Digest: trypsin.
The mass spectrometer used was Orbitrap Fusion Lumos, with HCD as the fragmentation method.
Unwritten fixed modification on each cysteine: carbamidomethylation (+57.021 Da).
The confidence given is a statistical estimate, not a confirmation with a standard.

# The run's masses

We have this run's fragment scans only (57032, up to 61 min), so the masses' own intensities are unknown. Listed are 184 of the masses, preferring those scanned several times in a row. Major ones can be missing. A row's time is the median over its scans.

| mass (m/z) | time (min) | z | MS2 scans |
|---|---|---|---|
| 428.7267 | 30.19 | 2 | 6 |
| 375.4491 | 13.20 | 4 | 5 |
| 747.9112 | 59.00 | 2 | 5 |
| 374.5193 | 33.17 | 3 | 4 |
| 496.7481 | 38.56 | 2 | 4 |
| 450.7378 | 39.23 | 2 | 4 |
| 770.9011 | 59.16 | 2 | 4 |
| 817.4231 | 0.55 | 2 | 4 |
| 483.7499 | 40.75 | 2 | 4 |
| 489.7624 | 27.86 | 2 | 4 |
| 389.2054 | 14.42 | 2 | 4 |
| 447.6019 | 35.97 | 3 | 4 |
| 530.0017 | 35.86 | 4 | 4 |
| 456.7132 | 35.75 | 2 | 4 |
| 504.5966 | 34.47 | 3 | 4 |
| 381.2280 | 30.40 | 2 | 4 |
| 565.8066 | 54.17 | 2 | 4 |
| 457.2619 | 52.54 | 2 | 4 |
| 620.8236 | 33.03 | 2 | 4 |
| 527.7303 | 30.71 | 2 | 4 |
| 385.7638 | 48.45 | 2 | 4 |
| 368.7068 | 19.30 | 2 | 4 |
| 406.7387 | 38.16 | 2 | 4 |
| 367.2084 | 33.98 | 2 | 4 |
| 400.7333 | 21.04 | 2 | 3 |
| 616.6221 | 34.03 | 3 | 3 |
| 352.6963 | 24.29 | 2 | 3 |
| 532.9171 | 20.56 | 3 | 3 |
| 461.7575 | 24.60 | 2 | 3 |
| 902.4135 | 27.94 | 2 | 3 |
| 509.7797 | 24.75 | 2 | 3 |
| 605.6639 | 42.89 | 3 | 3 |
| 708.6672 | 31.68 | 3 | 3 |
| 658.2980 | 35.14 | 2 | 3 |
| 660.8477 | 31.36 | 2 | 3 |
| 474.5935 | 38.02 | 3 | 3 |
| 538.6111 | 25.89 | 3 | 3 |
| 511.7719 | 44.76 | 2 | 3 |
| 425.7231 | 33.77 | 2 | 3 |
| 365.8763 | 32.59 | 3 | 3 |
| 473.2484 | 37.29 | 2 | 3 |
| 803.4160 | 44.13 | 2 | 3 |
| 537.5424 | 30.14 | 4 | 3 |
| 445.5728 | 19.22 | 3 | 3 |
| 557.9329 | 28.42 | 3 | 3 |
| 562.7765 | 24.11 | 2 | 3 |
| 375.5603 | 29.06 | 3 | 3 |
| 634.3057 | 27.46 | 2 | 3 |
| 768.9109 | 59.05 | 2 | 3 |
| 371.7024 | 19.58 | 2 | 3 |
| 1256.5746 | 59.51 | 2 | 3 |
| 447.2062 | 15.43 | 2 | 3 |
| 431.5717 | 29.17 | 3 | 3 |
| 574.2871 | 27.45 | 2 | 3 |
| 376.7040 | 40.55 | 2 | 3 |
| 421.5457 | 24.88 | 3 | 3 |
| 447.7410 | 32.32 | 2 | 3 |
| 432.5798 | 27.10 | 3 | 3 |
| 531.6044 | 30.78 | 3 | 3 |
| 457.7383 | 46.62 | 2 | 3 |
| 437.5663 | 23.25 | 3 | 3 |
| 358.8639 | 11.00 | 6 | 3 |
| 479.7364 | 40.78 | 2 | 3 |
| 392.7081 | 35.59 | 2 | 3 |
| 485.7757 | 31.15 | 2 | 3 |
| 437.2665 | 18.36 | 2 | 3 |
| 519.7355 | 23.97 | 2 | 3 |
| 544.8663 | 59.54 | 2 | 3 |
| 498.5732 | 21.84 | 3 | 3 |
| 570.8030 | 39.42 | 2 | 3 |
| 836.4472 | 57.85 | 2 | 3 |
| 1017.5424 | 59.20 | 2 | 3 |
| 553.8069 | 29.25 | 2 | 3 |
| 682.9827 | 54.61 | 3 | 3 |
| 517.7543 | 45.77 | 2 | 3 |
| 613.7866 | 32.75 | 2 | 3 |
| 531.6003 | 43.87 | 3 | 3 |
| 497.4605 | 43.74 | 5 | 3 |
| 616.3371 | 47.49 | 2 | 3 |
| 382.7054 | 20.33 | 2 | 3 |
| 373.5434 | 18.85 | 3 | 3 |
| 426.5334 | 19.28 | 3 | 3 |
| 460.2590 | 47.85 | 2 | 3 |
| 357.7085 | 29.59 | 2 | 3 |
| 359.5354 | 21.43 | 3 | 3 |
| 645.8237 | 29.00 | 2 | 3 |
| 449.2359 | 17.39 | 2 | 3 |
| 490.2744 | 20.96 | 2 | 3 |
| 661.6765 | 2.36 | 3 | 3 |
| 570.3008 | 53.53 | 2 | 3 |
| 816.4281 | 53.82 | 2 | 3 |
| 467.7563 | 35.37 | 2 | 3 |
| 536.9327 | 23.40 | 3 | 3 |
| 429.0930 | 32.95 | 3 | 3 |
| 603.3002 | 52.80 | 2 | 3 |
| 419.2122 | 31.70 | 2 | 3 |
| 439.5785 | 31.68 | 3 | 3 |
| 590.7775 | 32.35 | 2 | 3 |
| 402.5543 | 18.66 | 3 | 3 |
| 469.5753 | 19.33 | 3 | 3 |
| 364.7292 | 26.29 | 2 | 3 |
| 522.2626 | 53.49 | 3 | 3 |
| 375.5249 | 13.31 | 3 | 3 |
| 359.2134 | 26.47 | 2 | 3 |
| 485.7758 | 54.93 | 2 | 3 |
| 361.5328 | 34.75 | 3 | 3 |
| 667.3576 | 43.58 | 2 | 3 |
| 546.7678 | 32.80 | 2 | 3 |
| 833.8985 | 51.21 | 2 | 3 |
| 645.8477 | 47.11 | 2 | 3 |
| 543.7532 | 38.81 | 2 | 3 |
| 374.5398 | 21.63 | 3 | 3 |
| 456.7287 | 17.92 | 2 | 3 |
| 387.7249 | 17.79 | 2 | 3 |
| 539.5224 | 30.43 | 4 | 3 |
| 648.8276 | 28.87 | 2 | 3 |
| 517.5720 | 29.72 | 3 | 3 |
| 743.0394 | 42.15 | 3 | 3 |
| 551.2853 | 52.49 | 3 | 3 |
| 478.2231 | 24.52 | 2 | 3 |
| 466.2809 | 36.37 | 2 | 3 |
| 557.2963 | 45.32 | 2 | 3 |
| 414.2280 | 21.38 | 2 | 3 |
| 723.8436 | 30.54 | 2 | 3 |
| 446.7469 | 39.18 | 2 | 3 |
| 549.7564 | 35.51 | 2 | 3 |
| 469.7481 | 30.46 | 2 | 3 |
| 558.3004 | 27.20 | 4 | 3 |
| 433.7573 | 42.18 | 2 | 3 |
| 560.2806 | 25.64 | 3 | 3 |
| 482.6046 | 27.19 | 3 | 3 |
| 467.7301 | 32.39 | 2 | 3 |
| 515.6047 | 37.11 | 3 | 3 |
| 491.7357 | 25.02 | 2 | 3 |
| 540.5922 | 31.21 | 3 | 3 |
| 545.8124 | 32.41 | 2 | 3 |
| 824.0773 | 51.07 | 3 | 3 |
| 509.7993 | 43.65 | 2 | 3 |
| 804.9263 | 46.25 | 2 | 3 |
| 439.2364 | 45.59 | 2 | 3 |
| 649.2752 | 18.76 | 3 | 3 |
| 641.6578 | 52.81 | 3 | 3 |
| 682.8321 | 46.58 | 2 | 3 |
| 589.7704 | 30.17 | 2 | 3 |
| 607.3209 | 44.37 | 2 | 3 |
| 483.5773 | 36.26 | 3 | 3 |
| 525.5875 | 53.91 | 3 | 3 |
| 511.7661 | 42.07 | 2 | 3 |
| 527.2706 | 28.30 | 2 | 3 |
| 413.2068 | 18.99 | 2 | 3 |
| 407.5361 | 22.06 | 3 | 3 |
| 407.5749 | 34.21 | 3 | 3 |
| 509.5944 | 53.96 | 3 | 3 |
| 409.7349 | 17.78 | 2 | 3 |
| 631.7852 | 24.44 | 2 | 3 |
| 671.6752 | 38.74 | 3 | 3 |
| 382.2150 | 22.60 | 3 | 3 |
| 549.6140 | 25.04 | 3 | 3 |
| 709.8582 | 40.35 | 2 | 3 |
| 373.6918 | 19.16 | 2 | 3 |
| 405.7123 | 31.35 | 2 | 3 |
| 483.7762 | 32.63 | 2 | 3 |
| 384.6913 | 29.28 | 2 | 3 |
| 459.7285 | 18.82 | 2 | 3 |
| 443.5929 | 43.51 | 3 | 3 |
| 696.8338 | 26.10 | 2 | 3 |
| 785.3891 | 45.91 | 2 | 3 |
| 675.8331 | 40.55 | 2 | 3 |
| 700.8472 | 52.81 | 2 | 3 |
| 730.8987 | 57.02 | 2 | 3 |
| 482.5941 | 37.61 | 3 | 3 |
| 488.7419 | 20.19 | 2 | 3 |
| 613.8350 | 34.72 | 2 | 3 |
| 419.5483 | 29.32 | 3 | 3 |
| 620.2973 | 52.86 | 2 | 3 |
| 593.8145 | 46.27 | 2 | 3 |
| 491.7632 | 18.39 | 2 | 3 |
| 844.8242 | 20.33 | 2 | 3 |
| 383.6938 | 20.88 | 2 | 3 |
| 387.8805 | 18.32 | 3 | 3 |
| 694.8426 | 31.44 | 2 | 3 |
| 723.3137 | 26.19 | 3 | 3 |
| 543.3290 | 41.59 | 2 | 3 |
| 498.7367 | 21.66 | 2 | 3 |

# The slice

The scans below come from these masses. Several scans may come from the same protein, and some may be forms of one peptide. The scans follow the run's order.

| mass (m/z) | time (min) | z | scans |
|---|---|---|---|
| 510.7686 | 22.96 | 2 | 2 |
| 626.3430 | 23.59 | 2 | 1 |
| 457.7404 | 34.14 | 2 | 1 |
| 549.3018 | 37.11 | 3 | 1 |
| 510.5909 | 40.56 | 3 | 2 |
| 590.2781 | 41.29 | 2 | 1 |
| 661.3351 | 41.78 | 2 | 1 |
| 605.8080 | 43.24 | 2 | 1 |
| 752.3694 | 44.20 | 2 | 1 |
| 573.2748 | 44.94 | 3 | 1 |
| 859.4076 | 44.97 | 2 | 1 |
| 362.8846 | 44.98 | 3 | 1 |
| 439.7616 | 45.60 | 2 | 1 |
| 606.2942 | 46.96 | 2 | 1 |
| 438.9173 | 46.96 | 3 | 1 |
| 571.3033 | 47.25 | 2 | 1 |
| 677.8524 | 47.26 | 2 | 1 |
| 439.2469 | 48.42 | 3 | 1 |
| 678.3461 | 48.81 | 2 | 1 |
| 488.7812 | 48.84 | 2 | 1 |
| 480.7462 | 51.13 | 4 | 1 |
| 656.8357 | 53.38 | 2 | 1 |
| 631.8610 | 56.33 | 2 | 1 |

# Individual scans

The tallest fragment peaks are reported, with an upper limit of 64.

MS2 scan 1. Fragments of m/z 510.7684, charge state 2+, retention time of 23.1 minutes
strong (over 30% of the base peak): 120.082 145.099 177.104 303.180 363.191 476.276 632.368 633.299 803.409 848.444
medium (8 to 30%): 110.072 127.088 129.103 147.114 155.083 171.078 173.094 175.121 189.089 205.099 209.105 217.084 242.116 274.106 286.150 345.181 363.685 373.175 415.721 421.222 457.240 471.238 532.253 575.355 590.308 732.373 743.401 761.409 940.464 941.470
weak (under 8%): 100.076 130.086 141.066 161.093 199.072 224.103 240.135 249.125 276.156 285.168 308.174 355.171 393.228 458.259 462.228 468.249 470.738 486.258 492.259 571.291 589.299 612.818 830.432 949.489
Possible identities:
1) ATSEGVISEK [99%]
Fragment annotation: 147.114 y1; 276.156 y2; 363.191 y3; 476.276 y4; 632.368 y6; 761.409 y7; 848.444 y8; 949.489 y9; 173.094 b2; 129.103 y1-H2O; 130.086 y1-NH3; 345.181 y3-H2O; 308.174 y6-NH3++; 743.401 y7-H2O; 830.432 y8-H2O; 415.721 y8-H2O++; 155.083 b2-H2O; 242.116 b3-H2O; 145.099 a2; 161.093 int. TS-CO; 171.078 int. TS-H2O; 189.089 int. TS; 199.072 int. SE-H2O; 217.084 int. SE; 274.106 int. SEG; 373.175 int. SEGV

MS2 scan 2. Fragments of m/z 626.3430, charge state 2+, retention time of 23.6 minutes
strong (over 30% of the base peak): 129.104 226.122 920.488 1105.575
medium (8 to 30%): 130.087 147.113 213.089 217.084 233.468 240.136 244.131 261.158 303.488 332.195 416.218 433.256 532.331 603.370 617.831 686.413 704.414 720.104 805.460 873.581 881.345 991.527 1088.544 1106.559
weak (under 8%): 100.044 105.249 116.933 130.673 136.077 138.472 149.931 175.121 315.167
Possible identities:
1) RYIVATTDANK [99%]
Fragment annotation: 147.113 y1; 261.158 y2; 332.195 y3; 433.256 b3; 532.331 b4; 603.370 b5; 704.414 b6; 805.460 b7; 920.488 b8; 991.527 b9; 1105.575 b10; 129.104 y1-H2O; 130.087 y1-NH3; 244.131 y2-NH3; 315.167 y3-NH3; 686.413 b6-H2O; 1088.544 b10-NH3; 617.831 precursor-NH3++; 217.084 int. TD; 136.077 Imm-Y

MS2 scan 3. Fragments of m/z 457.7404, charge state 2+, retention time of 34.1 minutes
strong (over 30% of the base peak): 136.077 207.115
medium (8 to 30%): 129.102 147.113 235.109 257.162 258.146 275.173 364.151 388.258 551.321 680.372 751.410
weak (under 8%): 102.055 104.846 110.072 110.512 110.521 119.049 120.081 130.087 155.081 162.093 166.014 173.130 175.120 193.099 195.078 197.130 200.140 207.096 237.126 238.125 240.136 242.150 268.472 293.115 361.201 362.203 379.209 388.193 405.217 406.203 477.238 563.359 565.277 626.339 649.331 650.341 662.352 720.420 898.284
Possible identities:
1) YAEYLQK [99%]
Fragment annotation: 147.113 y1; 275.173 y2; 388.258 y3; 551.321 y4; 680.372 y5; 751.410 y6; 235.109 b2; 364.151 b3; 129.102 y1-H2O; 130.087 y1-NH3; 257.162 y2-H2O; 258.146 y2-NH3; 662.352 y5-H2O; 207.115 a2; 242.150 int. LQ; 293.115 int. EY; 405.217 int. YLQ; 406.203 int. EYL; 477.238 int. AEYL; 102.055 Imm-E; 136.077 Imm-Y

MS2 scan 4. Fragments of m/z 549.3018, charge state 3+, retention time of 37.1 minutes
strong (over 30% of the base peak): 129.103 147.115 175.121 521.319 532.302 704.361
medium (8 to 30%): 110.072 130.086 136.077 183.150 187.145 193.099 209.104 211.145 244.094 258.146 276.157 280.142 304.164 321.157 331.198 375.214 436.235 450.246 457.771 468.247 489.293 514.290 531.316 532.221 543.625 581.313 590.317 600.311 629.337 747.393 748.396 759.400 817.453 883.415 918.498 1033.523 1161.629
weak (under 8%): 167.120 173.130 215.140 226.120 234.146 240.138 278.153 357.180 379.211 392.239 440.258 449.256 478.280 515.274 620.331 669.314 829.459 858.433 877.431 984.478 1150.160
Possible identities:
1) KNEIKDTLNNSIEK [99%]
Fragment annotation: 147.115 y1; 276.157 y2; 590.317 y5; 704.361 y6; 817.453 y7; 918.498 y8; 1033.523 y9; 1161.629 y10; 581.313 y10++; 759.400 y13++; 829.459 b7; 629.337 b11++; 129.103 y1-H2O; 130.086 y1-NH3; 258.146 y2-H2O; 226.120 b2-NH3; 468.247 b4-NH3; 620.331 b11-H2O++; 543.625 precursor-NH3+++; 357.180 int. NEI

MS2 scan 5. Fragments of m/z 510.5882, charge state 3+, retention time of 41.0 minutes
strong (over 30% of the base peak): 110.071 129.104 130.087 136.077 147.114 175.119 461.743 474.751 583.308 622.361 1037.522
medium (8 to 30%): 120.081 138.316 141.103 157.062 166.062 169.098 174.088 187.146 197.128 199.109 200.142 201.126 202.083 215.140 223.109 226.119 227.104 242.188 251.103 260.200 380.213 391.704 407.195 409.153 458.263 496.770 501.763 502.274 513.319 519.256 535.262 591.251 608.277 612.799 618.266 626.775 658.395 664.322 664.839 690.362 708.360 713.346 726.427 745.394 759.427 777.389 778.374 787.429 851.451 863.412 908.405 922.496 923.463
Possible identities:
1) NSYKDYHFNTLK [99%]
Fragment annotation: 147.114 y1; 260.200 y2; 622.361 y5; 759.427 y6; 380.213 y6++; 922.496 y7; 461.743 y7++; 1037.522 y8; 519.256 y8++; 583.308 y9++; 664.839 y10++; 708.360 y11++; 202.083 b2; 608.277 b5; 908.405 b7; 129.104 y1-H2O; 130.087 y1-NH3; 242.188 y2-H2O; 458.263 y4-NH3; 591.251 b5-NH3; 626.775 b10-H2O++; 174.088 a2; 187.146 int. TL-CO; 197.128 int. TL-H2O; 215.140 int. TL; 223.109 int. SY-CO; 251.103 int. SY; 407.195 int. YKD; 110.071 Imm-H; 120.081 Imm-F; 136.077 Imm-Y

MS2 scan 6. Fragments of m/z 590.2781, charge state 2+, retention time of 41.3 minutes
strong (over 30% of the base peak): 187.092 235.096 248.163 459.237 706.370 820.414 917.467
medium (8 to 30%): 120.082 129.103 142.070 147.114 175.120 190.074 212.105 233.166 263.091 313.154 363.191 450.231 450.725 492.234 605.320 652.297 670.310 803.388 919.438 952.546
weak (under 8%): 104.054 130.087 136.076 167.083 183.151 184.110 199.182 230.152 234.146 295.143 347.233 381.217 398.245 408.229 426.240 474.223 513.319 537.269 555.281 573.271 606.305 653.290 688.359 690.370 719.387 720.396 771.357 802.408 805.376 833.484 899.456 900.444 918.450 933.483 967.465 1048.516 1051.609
Possible identities:
1) MMPNTIEDTK [99%]
Fragment annotation: 147.114 y1; 248.163 y2; 363.191 y3; 492.234 y4; 605.320 y5; 706.370 y6; 820.414 y7; 917.467 y8; 459.237 y8++; 1048.516 y9; 263.091 b2; 129.103 y1-H2O; 130.087 y1-NH3; 230.152 y2-H2O; 474.223 y4-H2O; 688.359 y6-H2O; 802.408 y7-H2O; 803.388 y7-NH3; 899.456 y8-H2O; 900.444 y8-NH3; 450.231 y8-H2O++; 450.725 y8-NH3++; 670.310 b6-H2O; 235.096 a2; 184.110 int. PN-CO; 212.105 int. PN; 295.143 int. PNT-H2O; 313.154 int. PNT; 426.240 int. PNTI; 555.281 int. PNTIE; 104.054 Imm-M

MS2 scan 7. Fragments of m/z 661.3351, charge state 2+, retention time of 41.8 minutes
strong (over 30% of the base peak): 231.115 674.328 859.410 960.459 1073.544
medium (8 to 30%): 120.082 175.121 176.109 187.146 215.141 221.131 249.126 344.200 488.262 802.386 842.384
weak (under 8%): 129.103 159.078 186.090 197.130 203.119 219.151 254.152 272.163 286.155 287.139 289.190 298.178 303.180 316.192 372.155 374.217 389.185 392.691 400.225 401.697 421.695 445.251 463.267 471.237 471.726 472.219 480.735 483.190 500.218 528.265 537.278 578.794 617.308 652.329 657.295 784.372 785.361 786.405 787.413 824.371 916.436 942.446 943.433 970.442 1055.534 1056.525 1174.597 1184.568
Possible identities:
1) FTLTGQGENAQR [99%]
Fragment annotation: 175.121 y1; 303.180 y2; 374.217 y3; 488.262 y4; 617.308 y5; 674.328 y6; 802.386 y7; 401.697 y7++; 859.410 y8; 960.459 y9; 480.735 y9++; 1073.544 y10; 537.278 y10++; 1174.597 y11; 249.126 b2; 286.155 y2-NH3; 471.237 y4-NH3; 784.372 y7-H2O; 785.361 y7-NH3; 392.691 y7-H2O++; 842.384 y8-NH3; 421.695 y8-NH3++; 942.446 y9-H2O; 943.433 y9-NH3; 471.726 y9-H2O++; 472.219 y9-NH3++; 1055.534 y10-H2O; 1056.525 y10-NH3; 528.265 y10-H2O++; 578.794 y11-H2O++; 231.115 b2-H2O; 344.200 b3-H2O; 445.251 b4-H2O; 221.131 a2; 652.329 precursor-H2O++; 159.078 int. TG; 186.090 int. GQ; 187.146 int. TL-CO; 197.130 int. TL-H2O; 215.141 int. TL; 254.152 int. LTG-H2O; 272.163 int. LTG; 287.139 int. TGQ; 298.178 int. TLT-H2O; 316.192 int. TLT; 372.155 int. GQGE; 400.225 int. LTGQ; 120.082 Imm-F

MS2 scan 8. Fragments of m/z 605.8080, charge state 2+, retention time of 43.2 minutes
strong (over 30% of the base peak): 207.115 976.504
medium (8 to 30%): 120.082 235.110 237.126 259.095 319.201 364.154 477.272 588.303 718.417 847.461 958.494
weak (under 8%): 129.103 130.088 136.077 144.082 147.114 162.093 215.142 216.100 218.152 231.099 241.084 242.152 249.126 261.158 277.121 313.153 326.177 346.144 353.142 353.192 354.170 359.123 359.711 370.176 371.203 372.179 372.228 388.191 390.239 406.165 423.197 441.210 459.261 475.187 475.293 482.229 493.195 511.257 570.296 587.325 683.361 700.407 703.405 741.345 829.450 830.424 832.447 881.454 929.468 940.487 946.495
Possible identities:
1) SFEEIQSATAK [99%]
Fragment annotation: 147.114 y1; 218.152 y2; 319.201 y3; 390.239 y4; 477.272 y5; 718.417 y7; 359.711 y7++; 847.461 y8; 976.504 y9; 235.110 b2; 364.154 b3; 493.195 b4; 129.103 y1-H2O; 130.088 y1-NH3; 372.228 y4-H2O; 459.261 y5-H2O; 587.325 y6-H2O; 588.303 y6-NH3; 700.407 y7-H2O; 829.450 y8-H2O; 958.494 y9-H2O; 346.144 b3-H2O; 475.187 b4-H2O; 207.115 a2; 216.100 int. QS; 231.099 int. EE-CO; 241.084 int. EE-H2O; 242.152 int. IQ; 249.126 int. FE-CO; 259.095 int. EE; 277.121 int. FE; 354.170 int. EEI-H2O; 372.179 int. EEI; 406.165 int. FEE; 120.082 Imm-F

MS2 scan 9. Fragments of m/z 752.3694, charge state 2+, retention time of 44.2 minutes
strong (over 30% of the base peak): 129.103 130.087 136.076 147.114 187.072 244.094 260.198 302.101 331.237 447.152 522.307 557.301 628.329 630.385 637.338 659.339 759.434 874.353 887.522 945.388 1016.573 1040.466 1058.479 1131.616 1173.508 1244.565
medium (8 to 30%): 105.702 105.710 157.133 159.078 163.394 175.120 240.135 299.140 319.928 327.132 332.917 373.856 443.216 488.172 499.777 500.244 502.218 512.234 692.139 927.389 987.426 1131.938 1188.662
Possible identities:
1) ADGEDEKEAIN(+0.98)AIK [99%]
Fragment annotation: 147.114 y1; 260.198 y2; 331.237 y3; 630.385 y6; 759.434 y7; 887.522 y8; 1016.573 y9; 1131.616 y10; 659.339 y12++; 187.072 b2; 244.094 b3; 488.172 b5; 874.353 b8; 945.388 b9; 1058.479 b10; 1173.508 b11; 129.103 y1-H2O; 130.087 y1-NH3; 499.777 y9-H2O++; 557.301 y10-H2O++; 927.389 b9-H2O; 1040.466 b10-H2O; 159.078 a2; 302.101 int. DGE; 502.218 int. EDEK

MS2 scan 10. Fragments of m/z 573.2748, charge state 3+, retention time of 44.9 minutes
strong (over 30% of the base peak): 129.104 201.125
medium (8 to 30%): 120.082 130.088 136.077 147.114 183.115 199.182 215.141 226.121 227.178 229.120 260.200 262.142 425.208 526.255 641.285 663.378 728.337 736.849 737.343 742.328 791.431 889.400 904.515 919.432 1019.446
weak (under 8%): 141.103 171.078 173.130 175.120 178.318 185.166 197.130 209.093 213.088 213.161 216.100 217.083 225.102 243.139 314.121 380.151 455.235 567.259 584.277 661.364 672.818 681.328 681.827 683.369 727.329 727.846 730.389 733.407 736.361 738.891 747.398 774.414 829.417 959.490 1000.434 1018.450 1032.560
Possible identities:
1) DLQTNKEFTDTYDK [99%]
Fragment annotation: 147.114 y1; 262.142 y2; 425.208 y3; 526.255 y4; 641.285 y5; 742.328 y6; 889.400 y7; 1018.450 y8; 681.328 y11++; 229.120 b2; 829.417 b7; 129.104 y1-H2O; 130.088 y1-NH3; 1000.434 y8-H2O; 672.818 y11-NH3++; 736.849 y12-NH3++; 201.125 a2; 567.259 precursor-H2O+++; 216.100 int. TN; 217.083 int. TD; 380.151 int. DTY; 120.082 Imm-F; 136.077 Imm-Y; 681.827 y11++ isotope

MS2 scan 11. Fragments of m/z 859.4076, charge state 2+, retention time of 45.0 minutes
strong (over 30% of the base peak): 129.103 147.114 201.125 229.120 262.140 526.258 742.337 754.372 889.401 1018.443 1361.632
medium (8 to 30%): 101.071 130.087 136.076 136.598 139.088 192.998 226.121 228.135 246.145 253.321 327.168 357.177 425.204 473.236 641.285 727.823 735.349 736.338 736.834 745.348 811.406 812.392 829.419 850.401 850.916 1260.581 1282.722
Same neutral mass as scan 10, at another charge and at about the same time. The peaks in common include that scan's y1, y2, y3, y4, y5, y6, y7 and y8.
Possible identities:
1) DLQTNKEFTDTYDK [99%]
Fragment annotation: 147.114 y1; 262.140 y2; 425.204 y3; 526.258 y4; 641.285 y5; 742.337 y6; 889.401 y7; 1018.443 y8; 1260.581 y10; 1361.632 y11; 745.348 y12++; 229.120 b2; 357.177 b3; 829.419 b7; 129.103 y1-H2O; 130.087 y1-NH3; 736.338 y12-H2O++; 736.834 y12-NH3++; 811.406 b7-H2O; 812.392 b7-NH3; 201.125 a2; 850.401 precursor-H2O++; 473.236 int. TNKE; 101.071 Imm-Q; 136.076 Imm-Y

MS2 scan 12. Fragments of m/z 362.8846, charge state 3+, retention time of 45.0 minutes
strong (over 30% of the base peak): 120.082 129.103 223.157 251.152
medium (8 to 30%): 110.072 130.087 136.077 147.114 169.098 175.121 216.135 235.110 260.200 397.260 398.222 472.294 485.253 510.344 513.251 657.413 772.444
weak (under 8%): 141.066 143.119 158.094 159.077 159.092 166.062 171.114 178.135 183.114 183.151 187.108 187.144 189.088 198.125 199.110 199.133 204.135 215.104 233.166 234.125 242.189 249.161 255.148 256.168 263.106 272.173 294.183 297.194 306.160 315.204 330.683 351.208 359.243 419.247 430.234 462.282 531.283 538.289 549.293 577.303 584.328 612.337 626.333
Possible identities:
1) SKVDFLHIK [99%]
Fragment annotation: 147.114 y1; 260.200 y2; 397.260 y3; 199.133 y3++; 510.344 y4; 657.413 y5; 772.444 y6; 216.135 b2; 315.204 b3; 430.234 b4; 577.303 b5; 129.103 y1-H2O; 130.087 y1-NH3; 242.189 y2-H2O; 198.125 b2-H2O; 199.110 b2-NH3; 297.194 b3-H2O; 398.222 int. FLH; 513.251 int. DFLH; 110.072 Imm-H; 120.082 Imm-F

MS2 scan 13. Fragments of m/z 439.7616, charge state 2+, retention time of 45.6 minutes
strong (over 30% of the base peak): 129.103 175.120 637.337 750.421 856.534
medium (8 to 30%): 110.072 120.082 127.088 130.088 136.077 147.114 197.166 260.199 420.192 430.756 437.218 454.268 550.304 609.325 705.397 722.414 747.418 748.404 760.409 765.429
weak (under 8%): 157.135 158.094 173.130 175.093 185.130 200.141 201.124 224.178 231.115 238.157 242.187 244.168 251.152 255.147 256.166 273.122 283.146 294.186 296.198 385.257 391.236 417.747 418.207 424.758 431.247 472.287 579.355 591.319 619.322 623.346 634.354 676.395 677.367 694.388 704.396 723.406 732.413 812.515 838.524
Possible identities:
1) KLSLFDR [99%]
Fragment annotation: 175.120 y1; 437.218 y3; 550.304 y4; 637.337 y5; 750.421 y6; 242.187 b2; 158.094 y1-NH3; 273.122 y2-NH3; 420.192 y3-NH3; 619.322 y5-H2O; 732.413 y6-H2O; 224.178 b2-H2O; 430.756 precursor-H2O++; 431.247 precursor-NH3++; 120.082 Imm-F

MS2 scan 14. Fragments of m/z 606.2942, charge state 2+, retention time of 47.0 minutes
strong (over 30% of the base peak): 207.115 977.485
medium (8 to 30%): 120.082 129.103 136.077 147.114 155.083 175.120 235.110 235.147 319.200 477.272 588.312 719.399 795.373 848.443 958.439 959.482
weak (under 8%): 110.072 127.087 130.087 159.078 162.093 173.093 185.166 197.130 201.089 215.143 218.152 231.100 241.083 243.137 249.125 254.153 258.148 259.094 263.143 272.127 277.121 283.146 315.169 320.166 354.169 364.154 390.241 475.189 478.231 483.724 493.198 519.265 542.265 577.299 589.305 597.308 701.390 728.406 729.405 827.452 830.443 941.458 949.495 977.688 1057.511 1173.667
Relative to scan 8, this peptide measures about 0.97 Da heavier. Recurring here: that scan's b2, b3, b4, y1, y2, y3, y4 and y5. Moved by the same mass: that scan's y7 to 719.399, y8 to 848.443, y9 to 977.485.
Possible identities:
1) SFEEIQ(+0.98)SATAK [90%]
Fragment annotation: 147.114 y1; 218.152 y2; 319.200 y3; 390.241 y4; 477.272 y5; 719.399 y7; 848.443 y8; 977.485 y9; 235.110 b2; 364.154 b3; 493.198 b4; 129.103 y1-H2O; 130.087 y1-NH3; 701.390 y7-H2O; 959.482 y9-H2O; 475.189 b4-H2O; 207.115 a2; 155.083 int. AT-H2O; 159.078 int. SA; 173.093 int. AT; 231.100 int. EE-CO; 241.083 int. EE-H2O; 243.137 int. EI; 249.125 int. FE-CO; 259.094 int. EE; 277.121 int. FE; 120.082 Imm-F

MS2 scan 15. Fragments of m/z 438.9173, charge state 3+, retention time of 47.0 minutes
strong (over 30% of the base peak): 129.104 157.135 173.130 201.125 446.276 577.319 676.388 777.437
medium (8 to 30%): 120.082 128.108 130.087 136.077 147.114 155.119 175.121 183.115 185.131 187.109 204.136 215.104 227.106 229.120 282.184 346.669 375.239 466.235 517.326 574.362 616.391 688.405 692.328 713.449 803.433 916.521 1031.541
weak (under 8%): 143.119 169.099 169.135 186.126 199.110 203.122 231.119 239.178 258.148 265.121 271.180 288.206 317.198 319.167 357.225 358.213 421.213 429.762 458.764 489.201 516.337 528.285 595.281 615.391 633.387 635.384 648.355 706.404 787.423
Possible identities:
1) AIVDLDNGKIEK [99%]
Fragment annotation: 147.114 y1; 574.362 y5; 688.405 y6; 803.433 y7; 916.521 y8; 458.764 y8++; 1031.541 y9; 185.131 b2; 129.104 y1-H2O; 130.087 y1-NH3; 258.148 y2-H2O; 157.135 a2

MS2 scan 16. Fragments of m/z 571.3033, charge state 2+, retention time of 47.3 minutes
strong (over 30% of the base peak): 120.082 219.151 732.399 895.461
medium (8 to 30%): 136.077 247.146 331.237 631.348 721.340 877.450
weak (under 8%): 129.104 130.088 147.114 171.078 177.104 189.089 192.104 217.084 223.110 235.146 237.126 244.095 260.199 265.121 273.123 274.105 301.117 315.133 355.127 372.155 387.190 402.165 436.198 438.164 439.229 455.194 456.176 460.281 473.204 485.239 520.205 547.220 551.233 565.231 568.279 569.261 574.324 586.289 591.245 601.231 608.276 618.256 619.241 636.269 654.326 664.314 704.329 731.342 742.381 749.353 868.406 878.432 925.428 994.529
Possible identities:
1) FVYTGNEALK [99%]
Fragment annotation: 147.114 y1; 260.199 y2; 331.237 y3; 460.281 y4; 574.324 y5; 631.348 y6; 732.399 y7; 895.461 y8; 994.529 y9; 247.146 b2; 568.279 b5; 129.104 y1-H2O; 130.088 y1-NH3; 877.450 y8-H2O; 878.432 y8-NH3; 439.229 y8-H2O++; 664.314 b6-H2O; 219.151 a2; 237.126 int. YT-CO; 244.095 int. NE; 265.121 int. YT; 273.123 int. TGN; 301.117 int. GNE; 315.133 int. NEA; 372.155 int. GNEA; 402.165 int. TGNE; 120.082 Imm-F; 136.077 Imm-Y
Probable second peptide in the scan: TDGFGIDTCR/2 at m/z 571.25, with 217.084 b2; 274.105 b3; 436.198 y3; 551.233 y4; 721.340 y6; 868.406 y7; 925.428 y8

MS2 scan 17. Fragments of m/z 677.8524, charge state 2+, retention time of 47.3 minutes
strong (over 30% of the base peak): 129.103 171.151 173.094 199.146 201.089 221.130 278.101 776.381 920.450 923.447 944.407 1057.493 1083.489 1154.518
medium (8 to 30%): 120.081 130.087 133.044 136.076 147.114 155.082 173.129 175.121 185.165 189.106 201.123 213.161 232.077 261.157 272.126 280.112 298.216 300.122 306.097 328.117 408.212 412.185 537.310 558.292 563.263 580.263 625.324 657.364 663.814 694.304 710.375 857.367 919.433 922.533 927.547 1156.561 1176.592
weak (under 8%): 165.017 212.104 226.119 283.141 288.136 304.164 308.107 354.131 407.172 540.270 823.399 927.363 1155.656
Possible identities:
1) VVVLSYNGDSSSK [99%]
Fragment annotation: 147.114 y1; 408.212 y4; 580.263 y6; 694.304 y7; 857.367 y8; 944.407 y9; 1057.493 y10; 1156.561 y11; 199.146 b2; 298.216 b3; 129.103 y1-H2O; 130.087 y1-NH3; 171.151 a2; 136.076 Imm-Y

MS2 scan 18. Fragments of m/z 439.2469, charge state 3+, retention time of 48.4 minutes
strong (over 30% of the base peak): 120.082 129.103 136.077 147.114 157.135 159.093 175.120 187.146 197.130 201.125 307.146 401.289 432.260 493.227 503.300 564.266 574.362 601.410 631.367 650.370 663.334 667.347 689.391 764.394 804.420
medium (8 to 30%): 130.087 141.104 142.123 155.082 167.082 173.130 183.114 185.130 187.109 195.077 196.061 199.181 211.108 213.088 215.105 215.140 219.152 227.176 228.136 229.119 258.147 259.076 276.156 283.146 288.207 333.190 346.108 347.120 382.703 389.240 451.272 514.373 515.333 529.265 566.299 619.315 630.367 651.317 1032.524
Against scan 15, this peptide measures about 0.99 Da heavier. The peaks in common include that scan's b2, y1 and y5. Shifted by that mass: that scan's y6 to 689.391, y7 to 804.420, y9 to 1032.524.
Possible identities:
1) AIVDLDN(+0.98)GKIEK [99%]
Fragment annotation: 147.114 y1; 276.156 y2; 389.240 y3; 574.362 y5; 689.391 y6; 804.420 y7; 1032.524 y9; 566.299 y10++; 185.130 b2; 129.103 y1-H2O; 130.087 y1-NH3; 258.147 y2-H2O; 157.135 a2

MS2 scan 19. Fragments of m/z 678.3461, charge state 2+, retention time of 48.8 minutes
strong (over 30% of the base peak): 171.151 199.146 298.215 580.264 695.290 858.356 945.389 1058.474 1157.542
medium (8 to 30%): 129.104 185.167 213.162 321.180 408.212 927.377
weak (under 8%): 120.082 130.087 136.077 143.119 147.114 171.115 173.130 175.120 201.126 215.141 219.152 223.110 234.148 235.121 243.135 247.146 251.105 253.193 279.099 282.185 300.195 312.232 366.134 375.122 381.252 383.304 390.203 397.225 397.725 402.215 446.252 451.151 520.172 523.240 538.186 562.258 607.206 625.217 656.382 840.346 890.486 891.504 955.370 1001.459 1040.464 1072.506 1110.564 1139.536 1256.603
Relative to scan 17, this peptide measures about 0.99 Da heavier. Shared peaks include scan 17's b2, b3, y1, y4 and y6. Moved by the same mass: that scan's y7 to 695.290, y8 to 858.356, y9 to 945.389, y10 to 1058.474, y11 to 1157.542.
Possible identities:
1) VVVLSYN(+0.98)GDSSSK [99%]
Fragment annotation: 147.114 y1; 234.148 y2; 321.180 y3; 408.212 y4; 523.240 y5; 580.264 y6; 695.290 y7; 858.356 y8; 945.389 y9; 1058.474 y10; 1157.542 y11; 1256.603 y12; 199.146 b2; 298.215 b3; 129.104 y1-H2O; 130.087 y1-NH3; 390.203 y4-H2O; 840.346 y8-H2O; 927.377 y9-H2O; 1040.464 y10-H2O; 1139.536 y11-H2O; 171.151 a2; 173.130 int. LS-CO; 185.167 int. VL-CO; 201.126 int. LS; 213.162 int. VL; 223.110 int. SY-CO; 251.105 int. SY; 279.099 int. YN(+0.98); 282.185 int. VLS-H2O; 300.195 int. VLS; 312.232 int. VVL; 366.134 int. SYN(+0.98); 451.151 int. YN(+0.98)GD; 136.077 Imm-Y

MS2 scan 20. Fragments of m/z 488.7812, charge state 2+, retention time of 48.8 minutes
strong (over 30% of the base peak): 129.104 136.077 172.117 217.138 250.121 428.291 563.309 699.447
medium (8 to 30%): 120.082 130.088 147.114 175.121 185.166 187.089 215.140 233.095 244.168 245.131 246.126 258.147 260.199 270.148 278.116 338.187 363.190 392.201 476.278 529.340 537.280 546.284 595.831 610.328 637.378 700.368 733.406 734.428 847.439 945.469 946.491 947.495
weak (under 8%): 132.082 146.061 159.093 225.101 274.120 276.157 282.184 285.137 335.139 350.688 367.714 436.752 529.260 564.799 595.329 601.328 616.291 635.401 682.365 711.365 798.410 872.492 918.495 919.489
Possible identities:
1) NYGITPALK [98%]
Fragment annotation: 147.114 y1; 260.199 y2; 428.291 y4; 529.340 y5; 699.447 y7; 278.116 b2; 335.139 b3; 129.104 y1-H2O; 130.088 y1-NH3; 250.121 a2; 270.148 int. TPA; 282.184 int. PAL; 136.077 Imm-Y
Probable second peptide in the scan: MIKPFFHSLSEK/3 at m/z 488.60, with 276.157 y2; 363.190 y3; 476.278 y4; 563.309 y5; 700.368 y6; 847.439 y7

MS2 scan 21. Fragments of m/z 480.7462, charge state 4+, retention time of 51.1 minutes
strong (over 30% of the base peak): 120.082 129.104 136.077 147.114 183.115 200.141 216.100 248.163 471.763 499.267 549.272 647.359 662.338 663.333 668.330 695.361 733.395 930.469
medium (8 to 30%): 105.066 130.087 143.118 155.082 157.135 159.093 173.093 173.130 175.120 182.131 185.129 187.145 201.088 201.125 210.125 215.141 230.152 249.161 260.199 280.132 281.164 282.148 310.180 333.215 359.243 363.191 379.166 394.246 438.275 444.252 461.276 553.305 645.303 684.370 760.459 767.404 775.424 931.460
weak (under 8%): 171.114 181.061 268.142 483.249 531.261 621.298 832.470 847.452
Possible identities:
1) QRVDYISQYVDDKYK [99%]
Fragment annotation: 147.114 y1; 310.180 y2; 438.275 y3; 553.305 y4; 668.330 y5; 767.404 y6; 930.469 y7; 499.267 b4; 662.338 b5; 775.424 b6; 129.104 y1-H2O; 130.087 y1-NH3; 268.142 b2-NH3; 645.303 b5-NH3; 379.166 int. SQY; 136.077 Imm-Y
Probable second peptide in the scan: QVALWDTK/2 at m/z 480.77, with 248.163 y2; 363.191 y3; 549.272 y4; 733.395 y6; 832.470 y7

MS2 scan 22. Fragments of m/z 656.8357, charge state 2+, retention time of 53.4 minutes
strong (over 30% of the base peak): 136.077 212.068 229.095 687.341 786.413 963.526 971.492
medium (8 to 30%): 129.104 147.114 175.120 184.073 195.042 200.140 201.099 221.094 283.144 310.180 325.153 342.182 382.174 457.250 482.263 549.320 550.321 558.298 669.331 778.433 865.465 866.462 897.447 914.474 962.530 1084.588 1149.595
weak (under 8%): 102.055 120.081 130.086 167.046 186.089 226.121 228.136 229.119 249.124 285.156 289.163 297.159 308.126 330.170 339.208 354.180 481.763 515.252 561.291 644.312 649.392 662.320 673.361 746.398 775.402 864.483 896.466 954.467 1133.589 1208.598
Possible identities:
1) NNLGQVETFYK [99%]
Fragment annotation: 147.114 y1; 310.180 y2; 457.250 y3; 558.298 y4; 687.341 y5; 786.413 y6; 914.474 y7; 971.492 y8; 1084.588 y9; 229.095 b2; 342.182 b3; 129.104 y1-H2O; 130.086 y1-NH3; 669.331 y5-H2O; 896.466 y7-H2O; 897.447 y7-NH3; 954.467 y8-NH3; 212.068 b2-NH3; 325.153 b3-NH3; 382.174 b4-NH3; 201.099 a2; 186.089 int. GQ; 200.140 int. NL-CO; 228.136 int. NL; 229.119 int. VE; 330.170 int. VET; 102.055 Imm-E; 120.081 Imm-F; 136.077 Imm-Y

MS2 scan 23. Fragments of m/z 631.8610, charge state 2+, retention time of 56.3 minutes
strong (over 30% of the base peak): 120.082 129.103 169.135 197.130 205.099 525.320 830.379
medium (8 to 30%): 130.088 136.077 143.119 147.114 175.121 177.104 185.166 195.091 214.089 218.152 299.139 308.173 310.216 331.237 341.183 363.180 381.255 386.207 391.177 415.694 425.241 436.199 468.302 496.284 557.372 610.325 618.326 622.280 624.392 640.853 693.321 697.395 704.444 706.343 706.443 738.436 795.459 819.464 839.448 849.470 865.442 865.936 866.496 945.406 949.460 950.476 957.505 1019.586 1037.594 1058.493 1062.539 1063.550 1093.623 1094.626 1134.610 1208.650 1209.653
Possible identities:
1) KDSLDFPLSLK [90%]
Fragment annotation: 147.114 y1; 557.372 y5; 704.444 y6; 819.464 y7; 1019.586 y9; 1134.610 y10; 706.343 b6; 129.103 y1-H2O; 130.088 y1-NH3; 120.082 Imm-F

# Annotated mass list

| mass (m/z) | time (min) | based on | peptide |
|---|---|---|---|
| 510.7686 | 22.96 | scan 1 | ATSEGVISEK |
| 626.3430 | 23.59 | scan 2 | RYIVATTDANK |
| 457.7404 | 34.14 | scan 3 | YAEYLQK |
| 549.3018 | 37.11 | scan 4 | KNEIKDTLNNSIEK |
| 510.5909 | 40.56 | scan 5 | NSYKDYHFNTLK |
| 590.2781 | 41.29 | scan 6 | MMPNTIEDTK |
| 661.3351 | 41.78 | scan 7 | FTLTGQGENAQR |
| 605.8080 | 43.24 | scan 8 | SFEEIQSATAK |
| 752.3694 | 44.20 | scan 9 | ADGEDEKEAIN(+0.98)AIK |
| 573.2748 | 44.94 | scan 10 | DLQTNKEFTDTYDK |
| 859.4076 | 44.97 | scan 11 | DLQTNKEFTDTYDK |
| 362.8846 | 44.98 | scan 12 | SKVDFLHIK |
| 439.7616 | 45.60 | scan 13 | KLSLFDR |
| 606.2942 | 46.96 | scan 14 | SFEEIQ(+0.98)SATAK |
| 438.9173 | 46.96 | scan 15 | AIVDLDNGKIEK |
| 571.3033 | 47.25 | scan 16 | FVYTGNEALK |
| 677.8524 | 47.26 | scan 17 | VVVLSYNGDSSSK |
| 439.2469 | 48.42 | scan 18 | AIVDLDN(+0.98)GKIEK |
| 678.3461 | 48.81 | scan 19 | VVVLSYN(+0.98)GDSSSK |
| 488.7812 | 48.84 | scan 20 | NYGITPALK |
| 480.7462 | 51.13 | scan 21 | QRVDYISQYVDDKYK |
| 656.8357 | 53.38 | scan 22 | NNLGQVETFYK |
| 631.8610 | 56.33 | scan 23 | KDSLDFPLSLK |